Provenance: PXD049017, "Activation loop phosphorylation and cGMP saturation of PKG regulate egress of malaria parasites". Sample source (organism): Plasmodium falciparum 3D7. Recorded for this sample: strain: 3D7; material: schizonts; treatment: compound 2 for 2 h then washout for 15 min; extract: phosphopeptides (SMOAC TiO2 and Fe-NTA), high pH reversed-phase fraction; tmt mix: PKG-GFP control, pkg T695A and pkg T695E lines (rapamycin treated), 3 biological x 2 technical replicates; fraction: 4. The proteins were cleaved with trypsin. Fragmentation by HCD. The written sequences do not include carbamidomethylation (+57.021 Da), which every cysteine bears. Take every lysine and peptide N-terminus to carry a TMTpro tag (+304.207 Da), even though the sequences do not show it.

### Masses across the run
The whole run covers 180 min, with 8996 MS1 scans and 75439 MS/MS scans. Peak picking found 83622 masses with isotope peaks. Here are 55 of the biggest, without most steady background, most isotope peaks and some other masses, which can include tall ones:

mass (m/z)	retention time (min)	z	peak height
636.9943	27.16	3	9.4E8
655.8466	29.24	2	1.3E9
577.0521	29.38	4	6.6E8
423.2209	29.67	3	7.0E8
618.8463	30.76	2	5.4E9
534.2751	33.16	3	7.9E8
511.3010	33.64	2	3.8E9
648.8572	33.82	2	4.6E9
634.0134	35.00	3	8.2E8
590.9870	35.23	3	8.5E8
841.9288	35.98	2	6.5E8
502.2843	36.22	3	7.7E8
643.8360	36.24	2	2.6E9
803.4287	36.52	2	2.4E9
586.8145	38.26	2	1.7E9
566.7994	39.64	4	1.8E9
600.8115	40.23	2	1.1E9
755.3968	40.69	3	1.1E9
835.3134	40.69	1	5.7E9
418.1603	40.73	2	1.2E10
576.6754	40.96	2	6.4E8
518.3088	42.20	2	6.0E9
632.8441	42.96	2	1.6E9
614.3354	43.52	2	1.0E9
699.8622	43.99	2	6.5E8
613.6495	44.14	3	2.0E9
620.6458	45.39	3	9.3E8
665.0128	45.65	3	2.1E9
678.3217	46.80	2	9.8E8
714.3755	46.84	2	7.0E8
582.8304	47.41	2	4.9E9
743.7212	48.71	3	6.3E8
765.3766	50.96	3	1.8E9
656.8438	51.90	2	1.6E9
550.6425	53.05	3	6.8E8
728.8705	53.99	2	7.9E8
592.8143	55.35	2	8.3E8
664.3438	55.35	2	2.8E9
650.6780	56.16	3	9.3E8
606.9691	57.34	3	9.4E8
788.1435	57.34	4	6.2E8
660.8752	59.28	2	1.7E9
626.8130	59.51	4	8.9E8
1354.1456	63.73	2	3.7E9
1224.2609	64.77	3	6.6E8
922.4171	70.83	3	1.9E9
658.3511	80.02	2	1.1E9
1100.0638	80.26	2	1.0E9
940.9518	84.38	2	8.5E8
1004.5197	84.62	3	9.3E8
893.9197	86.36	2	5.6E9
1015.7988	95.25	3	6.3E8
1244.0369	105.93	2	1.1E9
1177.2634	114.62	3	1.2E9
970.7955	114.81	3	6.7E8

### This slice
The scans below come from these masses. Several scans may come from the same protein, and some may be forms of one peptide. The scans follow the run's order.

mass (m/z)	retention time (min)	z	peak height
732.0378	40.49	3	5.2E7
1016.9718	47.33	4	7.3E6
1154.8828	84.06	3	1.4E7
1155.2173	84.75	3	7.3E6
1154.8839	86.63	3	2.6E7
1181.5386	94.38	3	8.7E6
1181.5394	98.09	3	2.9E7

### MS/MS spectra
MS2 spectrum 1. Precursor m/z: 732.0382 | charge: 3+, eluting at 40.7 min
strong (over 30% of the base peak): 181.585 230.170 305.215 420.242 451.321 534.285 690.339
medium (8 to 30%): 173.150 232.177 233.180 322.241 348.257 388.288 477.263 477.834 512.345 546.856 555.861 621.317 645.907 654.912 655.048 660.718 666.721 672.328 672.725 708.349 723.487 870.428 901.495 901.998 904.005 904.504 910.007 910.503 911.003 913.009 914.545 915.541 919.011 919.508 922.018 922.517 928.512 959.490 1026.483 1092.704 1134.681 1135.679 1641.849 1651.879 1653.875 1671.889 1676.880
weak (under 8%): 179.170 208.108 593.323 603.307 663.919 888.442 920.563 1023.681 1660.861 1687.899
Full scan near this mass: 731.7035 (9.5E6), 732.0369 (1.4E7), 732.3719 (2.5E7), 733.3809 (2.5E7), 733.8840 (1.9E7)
Ranked matches:
* DGGSS[Phospho]PTSS[Phospho]AKK (confidence 80%)
* DGGSSPT[Phospho]SS[Phospho]AKK (confidence 15%)
Protein: Probable ATP-dependent 6-phosphofructokinase (PF3D7_0915400, Q8I2Z8)
Matched peaks for the first candidate:
cleaved tag: 305.215
b1: 420.242
y1: 451.321
b2: 477.263
y3++: 477.834
y4-H3PO4++: 512.345
b3: 534.285
y5-H3PO4++: 555.861
a4: 593.323
b4-H2O: 603.307
b4: 621.317
y7-H3PO4++: 654.912
b5-H3PO4: 690.339
b7-H3PO4: 888.442
y4-H3PO4: 1023.681
y11-H3PO4: 1676.880

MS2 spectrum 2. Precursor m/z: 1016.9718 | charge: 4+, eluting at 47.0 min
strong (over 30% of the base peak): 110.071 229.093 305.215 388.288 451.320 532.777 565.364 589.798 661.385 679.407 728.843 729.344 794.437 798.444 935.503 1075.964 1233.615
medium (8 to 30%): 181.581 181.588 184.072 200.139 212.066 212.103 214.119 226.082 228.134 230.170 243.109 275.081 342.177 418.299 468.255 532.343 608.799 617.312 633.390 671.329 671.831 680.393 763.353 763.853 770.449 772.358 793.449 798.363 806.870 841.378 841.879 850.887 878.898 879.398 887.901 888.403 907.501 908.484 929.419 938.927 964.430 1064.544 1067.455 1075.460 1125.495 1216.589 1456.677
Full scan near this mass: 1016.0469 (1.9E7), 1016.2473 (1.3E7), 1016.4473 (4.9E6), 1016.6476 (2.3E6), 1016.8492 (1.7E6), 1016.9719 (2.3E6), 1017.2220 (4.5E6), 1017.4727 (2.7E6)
Ranked matches:
* LNEHHENYDSSSGTCNVNNINQPNN[Deamidated]NNNNK (confidence 25%)
* LNEHHENYDSSSGTCNVNNINQPNNNN[Deamidated]NNK (confidence 25%)
* LNEHHENYDSSSGTCNVNNINQPNNN[Deamidated]NNNK (confidence 20%)
* LNEHHENYDSSSGTCNVNNINQPNNNNN[Deamidated]NK (confidence 20%)
Protein: glutamine--tRNA ligase (PF3D7_1331700, Q8IE10)
Matched peaks for the first candidate:
immonium H: 110.071
int(NI-CO): 200.139
int(PN): 212.103
int(NV): 214.119
int(NI): 228.134
int(NN): 229.093
int(NQ): 243.109
int(CN): 275.081
cleaved tag: 305.215
int(NNI): 342.177
b1: 418.299
y1: 451.320
b5++: 468.255
b2: 532.343
b6++: 532.777
y2: 565.364
b7++: 589.798
y8-NH3++: 608.799
y8++: 617.312
a3: 633.390
b3: 661.385
b8++: 671.329
b8++ isotope: 671.831
y3: 679.407
b9++: 728.843
b9++ isotope: 729.344
b10-H2O++: 763.353
b10-NH3++: 763.853
a4: 770.449
b10++: 772.358
y4: 793.449
b4: 798.444
b11-H2O++: 806.870
b13-H2O++: 878.898
b13-H2O++ isotope: 879.398
b13++: 887.901
b13++ isotope: 888.403
y5: 907.501
b14-H2O++: 929.419
b5: 935.503
b6: 1064.544
b16++: 1075.460
b16++ isotope: 1075.964
y8-NH3: 1216.589
y8: 1233.615
b9: 1456.677

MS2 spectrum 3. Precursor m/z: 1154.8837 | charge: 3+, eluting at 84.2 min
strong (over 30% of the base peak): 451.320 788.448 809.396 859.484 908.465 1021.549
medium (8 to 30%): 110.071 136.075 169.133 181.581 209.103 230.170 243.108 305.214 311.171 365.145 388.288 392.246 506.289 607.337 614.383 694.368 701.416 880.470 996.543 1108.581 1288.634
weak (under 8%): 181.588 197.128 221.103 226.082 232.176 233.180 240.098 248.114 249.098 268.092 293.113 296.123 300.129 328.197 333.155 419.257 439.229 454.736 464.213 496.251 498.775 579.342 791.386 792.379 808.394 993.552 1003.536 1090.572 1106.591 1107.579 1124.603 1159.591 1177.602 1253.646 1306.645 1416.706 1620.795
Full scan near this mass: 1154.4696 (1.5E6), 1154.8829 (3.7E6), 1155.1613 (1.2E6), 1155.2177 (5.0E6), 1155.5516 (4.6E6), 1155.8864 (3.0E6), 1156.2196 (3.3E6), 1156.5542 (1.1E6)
Ranked matches:
* SNTSDVLSS[Phospho]EPVNQGFYEQHASSYK (confidence 95%)
Protein: Probable ATP-dependent 6-phosphofructokinase (PF3D7_0915400, Q8I2Z8)
Matched peaks:
immonium H: 110.071
immonium Y: 136.075
int(PV-CO): 169.133
int(PV): 197.128
int(HA): 209.103
int(NQ): 243.108
int(YE): 293.113
int(NQG): 300.129
cleaved tag: 305.214
int(PVN): 311.171
int(QGF): 333.155
b1: 392.246
int(PVNQ): 439.229
y1: 451.320
int(PVNQG): 496.251
y6++: 498.775
b2: 506.289
a3: 579.342
b3: 607.337
y2: 614.383
b4: 694.368
y3: 701.416
y4: 788.448
b5-H2O: 791.386
b5: 809.396
y5: 859.484
a6: 880.470
b6: 908.465
a7: 993.552
y6: 996.543
b7-H2O: 1003.536
b7: 1021.549
b8-H2O: 1090.572
y7-H2O: 1106.591
y7-NH3: 1107.579
b8: 1108.581
y7: 1124.603
b9-H3PO4: 1177.602
y8: 1253.646
b10-H3PO4: 1306.645
y9: 1416.706
y11: 1620.795

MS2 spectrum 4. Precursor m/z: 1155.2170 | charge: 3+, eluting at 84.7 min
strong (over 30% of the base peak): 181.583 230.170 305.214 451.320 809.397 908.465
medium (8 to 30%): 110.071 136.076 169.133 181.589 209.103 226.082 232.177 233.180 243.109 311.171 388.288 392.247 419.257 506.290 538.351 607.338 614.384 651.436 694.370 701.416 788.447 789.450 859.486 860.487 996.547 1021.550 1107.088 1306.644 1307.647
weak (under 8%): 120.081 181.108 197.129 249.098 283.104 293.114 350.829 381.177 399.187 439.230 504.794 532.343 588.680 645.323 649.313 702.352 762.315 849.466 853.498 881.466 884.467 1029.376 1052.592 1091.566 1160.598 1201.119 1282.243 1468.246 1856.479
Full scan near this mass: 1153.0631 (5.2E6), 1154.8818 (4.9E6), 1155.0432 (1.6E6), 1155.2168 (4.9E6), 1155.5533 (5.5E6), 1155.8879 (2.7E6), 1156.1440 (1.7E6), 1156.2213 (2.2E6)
Ranked matches:
* SNTSDVLSS[Phospho]EPVNQGFYEQHASSYK selected as M+1 (confidence 55%)
* SNTSDVLS[Phospho]SEPVNQGFYEQHASSYK selected as M+1 (confidence 40%)
Protein: Probable ATP-dependent 6-phosphofructokinase (PF3D7_0915400, Q8I2Z8)
Matched peaks for the first candidate:
immonium H: 110.071
immonium F: 120.081
immonium Y: 136.076
int(PV-CO): 169.133
int(HA-CO): 181.108
int(PV): 197.129
int(HA): 209.103
int(NQ): 243.109
int(YE): 293.114
cleaved tag: 305.214
int(PVN): 311.171
b1: 392.247
int(PVNQ): 439.230
y1: 451.320
b2: 506.290
b3: 607.338
y2: 614.384
b4: 694.370
y3: 701.416
y4: 788.447
y4 isotope: 789.450
b5: 809.397
y5: 859.486
y5 isotope: 860.487
b6: 908.465
y6: 996.547
b7: 1021.550
b10-H3PO4: 1306.644
b10-H3PO4 isotope: 1307.647

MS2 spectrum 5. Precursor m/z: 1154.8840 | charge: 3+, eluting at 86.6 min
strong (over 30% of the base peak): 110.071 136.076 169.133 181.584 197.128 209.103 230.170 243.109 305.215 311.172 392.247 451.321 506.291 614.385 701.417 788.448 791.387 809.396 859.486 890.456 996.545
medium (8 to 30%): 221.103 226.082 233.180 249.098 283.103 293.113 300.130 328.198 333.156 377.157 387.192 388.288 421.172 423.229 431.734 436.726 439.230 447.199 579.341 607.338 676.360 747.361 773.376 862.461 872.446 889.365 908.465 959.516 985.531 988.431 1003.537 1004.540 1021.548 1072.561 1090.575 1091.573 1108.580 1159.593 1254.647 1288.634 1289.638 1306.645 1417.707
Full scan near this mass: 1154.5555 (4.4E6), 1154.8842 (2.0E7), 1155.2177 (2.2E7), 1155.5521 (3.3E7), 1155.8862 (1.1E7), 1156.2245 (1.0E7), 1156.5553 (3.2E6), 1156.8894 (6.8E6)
Same precursor as scan 3, but 2 min later. The peaks in common include scan 3's b7, b8, y1, y2, y3, y4, y5 and y6.
Ranked matches:
* SNTSDVLSS[Phospho]EPVNQGFYEQHASSYK (confidence 75%)
* SNTSDVLS[Phospho]SEPVNQGFYEQHASSYK (confidence 15%)
* SNTS[Phospho]DVLSSEPVNQGFYEQHASSYK (confidence 5%)
Protein: Probable ATP-dependent 6-phosphofructokinase (PF3D7_0915400, Q8I2Z8)
Matched peaks for the first candidate:
immonium H: 110.071
immonium Y: 136.076
int(PV-CO): 169.133
int(PV): 197.128
int(HA): 209.103
int(NQ): 243.109
int(YE): 293.113
int(NQG): 300.130
cleaved tag: 305.215
int(PVN): 311.172
int(QGF): 333.156
b1: 392.247
int(YEQ): 421.172
int(PVNQ): 439.230
int(NQGF): 447.199
y1: 451.321
b2: 506.291
a3: 579.341
b3: 607.338
y2: 614.385
b4-H2O: 676.360
y3: 701.417
y4: 788.448
b5-H2O: 791.387
b5: 809.396
y5: 859.486
b6-H2O: 890.456
b6: 908.465
y6: 996.545
b7-H2O: 1003.537
b7-H2O isotope: 1004.540
b7: 1021.548
b8-H2O: 1090.575
b8-H2O isotope: 1091.573
b8: 1108.580
b10-H3PO4: 1306.645

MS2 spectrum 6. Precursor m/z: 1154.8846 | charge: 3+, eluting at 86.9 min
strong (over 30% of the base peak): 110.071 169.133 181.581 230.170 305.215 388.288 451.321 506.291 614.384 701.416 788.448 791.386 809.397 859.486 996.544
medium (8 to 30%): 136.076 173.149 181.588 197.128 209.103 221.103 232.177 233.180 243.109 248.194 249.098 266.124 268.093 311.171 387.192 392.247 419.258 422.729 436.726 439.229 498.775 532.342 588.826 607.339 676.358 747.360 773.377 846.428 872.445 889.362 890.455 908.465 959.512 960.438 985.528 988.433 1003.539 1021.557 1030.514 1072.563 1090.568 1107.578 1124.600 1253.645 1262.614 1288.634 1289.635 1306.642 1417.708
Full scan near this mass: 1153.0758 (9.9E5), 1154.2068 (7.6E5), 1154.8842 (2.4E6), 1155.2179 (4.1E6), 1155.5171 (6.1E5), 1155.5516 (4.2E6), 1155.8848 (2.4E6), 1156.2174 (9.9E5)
Ranked matches:
* SNTS[Phospho]DVLSSEPVNQGFYEQHASSYK (confidence 50%)
* SNTSDVLS[Phospho]SEPVNQGFYEQHASSYK (confidence 30%)
* SNTSDVLSS[Phospho]EPVNQGFYEQHASSYK (confidence 20%)
Protein: Probable ATP-dependent 6-phosphofructokinase (PF3D7_0915400, Q8I2Z8)
Matched peaks for the first candidate:
immonium H: 110.071
immonium Y: 136.076
int(PV-CO): 169.133
int(PV): 197.128
int(HA): 209.103
int(NQ): 243.109
int(QH): 266.124
cleaved tag: 305.215
int(PVN): 311.171
b1: 392.247
int(PVNQ): 439.229
y1: 451.321
y6++: 498.775
b2: 506.291
b3: 607.339
y2: 614.384
b4-H3PO4: 676.358
y3: 701.416
y4: 788.448
b5-H3PO4: 791.386
y5: 859.486
b5: 889.362
b6-H3PO4: 890.455
a6: 960.438
b6: 988.433
y6: 996.544
b7-H3PO4: 1003.539
b8-H3PO4: 1090.568
y7-NH3: 1107.578
y7: 1124.600
y8: 1253.645
b10-H3PO4: 1306.642

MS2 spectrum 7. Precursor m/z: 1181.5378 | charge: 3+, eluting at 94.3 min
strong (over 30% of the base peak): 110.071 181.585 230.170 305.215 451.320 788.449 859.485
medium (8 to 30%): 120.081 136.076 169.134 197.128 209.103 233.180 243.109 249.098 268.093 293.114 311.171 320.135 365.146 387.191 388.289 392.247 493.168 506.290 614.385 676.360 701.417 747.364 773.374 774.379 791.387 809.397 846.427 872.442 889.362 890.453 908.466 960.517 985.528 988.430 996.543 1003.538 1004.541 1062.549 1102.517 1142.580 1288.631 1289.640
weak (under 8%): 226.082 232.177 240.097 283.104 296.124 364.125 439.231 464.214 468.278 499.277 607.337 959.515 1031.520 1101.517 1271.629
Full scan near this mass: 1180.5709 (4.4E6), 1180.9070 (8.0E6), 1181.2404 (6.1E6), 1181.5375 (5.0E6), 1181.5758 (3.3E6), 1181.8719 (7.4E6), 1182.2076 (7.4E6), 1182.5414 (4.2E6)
Ranked matches:
* SNTS[Phospho]DVLSS[Phospho]EPVNQGFYEQHASSYK (confidence 40%)
* SNTS[Phospho]DVLSSEPVNQGFY[Phospho]EQHASSYK (confidence 30%)
* SNTS[Phospho]DVLS[Phospho]SEPVNQGFYEQHASSYK (confidence 25%)
Protein: Probable ATP-dependent 6-phosphofructokinase (PF3D7_0915400, Q8I2Z8)
Matched peaks for the first candidate:
immonium H: 110.071
immonium F: 120.081
immonium Y: 136.076
int(PV-CO): 169.134
int(PV): 197.128
int(HA): 209.103
int(NQ): 243.109
int(YE): 293.114
cleaved tag: 305.215
int(PVN): 311.171
b1: 392.247
int(PVNQ): 439.231
y1: 451.320
int(S[Phospho]EPV): 493.168
b2: 506.290
b3: 607.337
y2: 614.385
b4-H3PO4: 676.360
y3: 701.417
y4: 788.449
b5-H3PO4: 791.387
y5: 859.485
b5: 889.362
b6-H3PO4: 890.453
b6: 988.430
y6: 996.543
b7-H3PO4: 1003.538
b7: 1101.517

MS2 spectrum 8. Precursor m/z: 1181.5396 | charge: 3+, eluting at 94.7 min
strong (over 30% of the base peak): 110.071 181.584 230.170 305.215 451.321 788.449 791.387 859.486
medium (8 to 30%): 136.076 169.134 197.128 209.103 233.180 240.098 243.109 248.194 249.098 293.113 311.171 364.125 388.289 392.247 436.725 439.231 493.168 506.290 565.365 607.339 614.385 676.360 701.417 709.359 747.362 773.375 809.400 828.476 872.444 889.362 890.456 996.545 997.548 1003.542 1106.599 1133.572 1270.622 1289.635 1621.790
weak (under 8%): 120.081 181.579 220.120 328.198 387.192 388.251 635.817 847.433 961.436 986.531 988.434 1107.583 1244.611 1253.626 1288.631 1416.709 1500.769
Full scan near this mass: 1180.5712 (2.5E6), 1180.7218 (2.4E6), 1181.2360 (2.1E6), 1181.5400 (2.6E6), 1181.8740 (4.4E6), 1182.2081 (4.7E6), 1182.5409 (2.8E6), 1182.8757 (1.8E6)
Ranked matches:
* SNTS[Phospho]DVLS[Phospho]SEPVNQGFYEQHASSYK (confidence 50%)
* SNTS[Phospho]DVLSS[Phospho]EPVNQGFYEQHASSYK (confidence 50%)
Protein: Probable ATP-dependent 6-phosphofructokinase (PF3D7_0915400, Q8I2Z8)
Matched peaks for the first candidate:
immonium H: 110.071
immonium F: 120.081
immonium Y: 136.076
int(PV-CO): 169.134
int(PV): 197.128
int(HA): 209.103
int(NQ): 243.109
int(YE): 293.113
cleaved tag: 305.215
int(PVN): 311.171
b1: 392.247
int(PVNQ): 439.231
y1: 451.321
b2: 506.290
b3: 607.339
y2: 614.385
b4-H3PO4: 676.360
y3: 701.417
y4: 788.449
b5-H3PO4: 791.387
y5: 859.486
b5: 889.362
b6-H3PO4: 890.456
b6: 988.434
y6: 996.545
y6 isotope: 997.548
b7-H3PO4: 1003.542
y7-H2O: 1106.599
y7-NH3: 1107.583
y9: 1416.709

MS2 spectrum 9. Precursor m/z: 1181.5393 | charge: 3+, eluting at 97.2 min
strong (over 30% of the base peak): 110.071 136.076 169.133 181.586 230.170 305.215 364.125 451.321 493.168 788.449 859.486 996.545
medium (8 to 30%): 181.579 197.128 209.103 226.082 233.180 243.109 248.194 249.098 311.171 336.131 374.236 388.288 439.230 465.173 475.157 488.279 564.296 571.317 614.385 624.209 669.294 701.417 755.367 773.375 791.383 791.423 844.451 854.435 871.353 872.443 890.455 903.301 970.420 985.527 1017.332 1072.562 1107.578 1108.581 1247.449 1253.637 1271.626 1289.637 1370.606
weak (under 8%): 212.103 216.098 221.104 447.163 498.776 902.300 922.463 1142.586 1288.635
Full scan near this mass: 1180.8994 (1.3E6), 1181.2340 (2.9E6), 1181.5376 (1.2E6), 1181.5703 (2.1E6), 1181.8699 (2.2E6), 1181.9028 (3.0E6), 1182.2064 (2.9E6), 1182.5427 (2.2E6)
Ranked matches:
* S[Phospho]NTSDVLS[Phospho]SEPVNQGFYEQHASSYK (confidence 25%)
* S[Phospho]NTS[Phospho]DVLSSEPVNQGFYEQHASSYK (confidence 20%)
* S[Phospho]NT[Phospho]SDVLSSEPVNQGFYEQHASSYK (confidence 20%)
* S[Phospho]NTSDVLSSEPVNQGFY[Phospho]EQHASSYK (confidence 10%)
* none of these (confidence 25%)
Protein: Probable ATP-dependent 6-phosphofructokinase (PF3D7_0915400, Q8I2Z8), if the peptide is right
Matched peaks for the first candidate:
immonium H: 110.071
immonium Y: 136.076
cleaved tag: 305.215
int(PVN): 311.171
int(PVNQ): 439.230
y1: 451.321
b2-H3PO4: 488.279
y6++: 498.776
y2: 614.385
b3-H2O: 669.294
y3: 701.417
y4: 788.449
b5-H3PO4: 791.383
y5: 859.486
b5-H2O: 871.353
b6-H3PO4: 890.455
b6-H2O: 970.420
y6: 996.545
y7-NH3: 1107.578
y7-NH3 isotope: 1108.581
y8: 1253.637

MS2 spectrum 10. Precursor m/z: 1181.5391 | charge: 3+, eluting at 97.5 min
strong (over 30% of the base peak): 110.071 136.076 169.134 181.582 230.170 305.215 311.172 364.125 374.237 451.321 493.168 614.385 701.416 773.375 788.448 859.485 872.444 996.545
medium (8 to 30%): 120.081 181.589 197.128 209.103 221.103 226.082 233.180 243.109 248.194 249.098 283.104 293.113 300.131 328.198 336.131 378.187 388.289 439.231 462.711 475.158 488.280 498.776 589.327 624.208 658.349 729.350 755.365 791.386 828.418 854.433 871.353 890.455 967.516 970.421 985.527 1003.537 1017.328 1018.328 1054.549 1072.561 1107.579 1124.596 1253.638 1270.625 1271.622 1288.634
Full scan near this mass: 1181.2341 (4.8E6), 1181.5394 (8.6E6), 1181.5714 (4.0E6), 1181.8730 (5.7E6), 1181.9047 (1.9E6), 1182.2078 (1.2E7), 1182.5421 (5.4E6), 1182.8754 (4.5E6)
Ranked matches:
* S[Phospho]NTSDVLS[Phospho]SEPVNQGFYEQHASSYK (confidence 35%)
* S[Phospho]NTSDVLSS[Phospho]EPVNQGFYEQHASSYK (confidence 30%)
* S[Phospho]NTSDVLSSEPVNQGFY[Phospho]EQHASSYK (confidence 15%)
* SNT[Phospho]SDVLSS[Phospho]EPVNQGFYEQHASSYK (confidence 5%)
* none of these (confidence 15%)
Protein: Probable ATP-dependent 6-phosphofructokinase (PF3D7_0915400, Q8I2Z8)
Matched peaks for the first candidate:
immonium H: 110.071
immonium F: 120.081
immonium Y: 136.076
int(PV-CO): 169.134
int(PV): 197.128
int(HA): 209.103
int(NQ): 243.109
int(YE): 293.113
int(NQG): 300.131
cleaved tag: 305.215
int(PVN): 311.172
int(PVNQ): 439.231
y1: 451.321
b2-H3PO4: 488.280
y6++: 498.776
b3-H3PO4: 589.327
y2: 614.385
y3: 701.416
y4: 788.448
b5-H3PO4: 791.386
y5: 859.485
b5-H2O: 871.353
b6-H3PO4: 890.455
b6-H2O: 970.421
y6: 996.545
b7-H3PO4: 1003.537
y7-NH3: 1107.579
y7: 1124.596
y8: 1253.638

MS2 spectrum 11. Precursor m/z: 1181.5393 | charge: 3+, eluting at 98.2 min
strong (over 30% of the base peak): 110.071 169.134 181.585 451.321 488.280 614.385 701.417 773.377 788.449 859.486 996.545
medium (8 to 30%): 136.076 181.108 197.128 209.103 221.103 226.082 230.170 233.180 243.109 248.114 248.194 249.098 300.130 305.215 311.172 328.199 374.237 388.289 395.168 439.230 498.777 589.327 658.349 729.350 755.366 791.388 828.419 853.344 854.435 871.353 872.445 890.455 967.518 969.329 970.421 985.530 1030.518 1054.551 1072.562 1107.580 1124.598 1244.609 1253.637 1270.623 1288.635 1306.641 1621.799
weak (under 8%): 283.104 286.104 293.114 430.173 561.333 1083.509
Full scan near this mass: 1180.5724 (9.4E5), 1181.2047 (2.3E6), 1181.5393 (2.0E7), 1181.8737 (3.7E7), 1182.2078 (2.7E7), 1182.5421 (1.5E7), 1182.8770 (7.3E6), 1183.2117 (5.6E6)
Against scan 3, the neutral mass is about 79.97 Da heavier. The peaks in common include scan 3's y2, y3, y4, y5, y6, y6++, y7 and y8.
Ranked matches:
* S[Phospho]NTS[Phospho]DVLSSEPVNQGFYEQHASSYK (confidence 70%)
* S[Phospho]NTSDVLSSEPVNQGFY[Phospho]EQHASSYK (confidence 10%)
* SNT[Phospho]S[Phospho]DVLSSEPVNQGFYEQHASSYK (confidence 10%)
Protein: Probable ATP-dependent 6-phosphofructokinase (PF3D7_0915400, Q8I2Z8)
Matched peaks for the first candidate:
immonium H: 110.071
immonium Y: 136.076
int(PV-CO): 169.134
int(HA-CO): 181.108
int(PV): 197.128
int(HA): 209.103
int(NQ): 243.109
int(YE): 293.114
int(NQG): 300.130
cleaved tag: 305.215
int(PVN): 311.172
int(EQH): 395.168
int(PVNQ): 439.230
y1: 451.321
b2-H3PO4: 488.280
y6++: 498.777
b3-H3PO4: 589.327
y2: 614.385
y3: 701.417
y4: 788.449
y5: 859.486
b5-H3PO4: 871.353
b5: 969.329
b6-H3PO4: 970.421
y6: 996.545
b7-H3PO4: 1083.509
y7-NH3: 1107.580
y7: 1124.598
y8: 1253.637

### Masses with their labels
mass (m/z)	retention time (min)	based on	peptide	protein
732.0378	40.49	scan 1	DGGSS[Phospho]PTSS[Phospho]AKK (site uncertain)	Probable ATP-dependent 6-phosphofructokinase (Q8I2Z8)
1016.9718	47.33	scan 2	LNEHHENYDSSSGTCNVNNINQPNN[Deamidated]NNNNK (site uncertain)	glutamine--tRNA ligase (Q8IE10)
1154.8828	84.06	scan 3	SNTSDVLSS[Phospho]EPVNQGFYEQHASSYK	Probable ATP-dependent 6-phosphofructokinase (Q8I2Z8)
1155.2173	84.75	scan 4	SNTSDVLSS[Phospho]EPVNQGFYEQHASSYK selected as M+1 (site uncertain)	Probable ATP-dependent 6-phosphofructokinase (Q8I2Z8)
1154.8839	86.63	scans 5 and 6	SNTSDVLSS[Phospho]EPVNQGFYEQHASSYK (site uncertain)	Probable ATP-dependent 6-phosphofructokinase (Q8I2Z8)
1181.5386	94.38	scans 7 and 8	SNTS[Phospho]DVLS[Phospho]SEPVNQGFYEQHASSYK (site uncertain)	Probable ATP-dependent 6-phosphofructokinase (Q8I2Z8)
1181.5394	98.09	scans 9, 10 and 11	S[Phospho]NTS[Phospho]DVLSSEPVNQGFYEQHASSYK (site uncertain)	Probable ATP-dependent 6-phosphofructokinase (Q8I2Z8)

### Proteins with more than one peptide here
- Scans 1, 3, 4, 5, 6, 7, 8, 10 and 11: 2 peptides of Probable ATP-dependent 6-phosphofructokinase (PF3D7_0915400, Q8I2Z8). These scans cover residues 680-691 and 749-773 of its 1418 residues. Scan 9 may belong here too.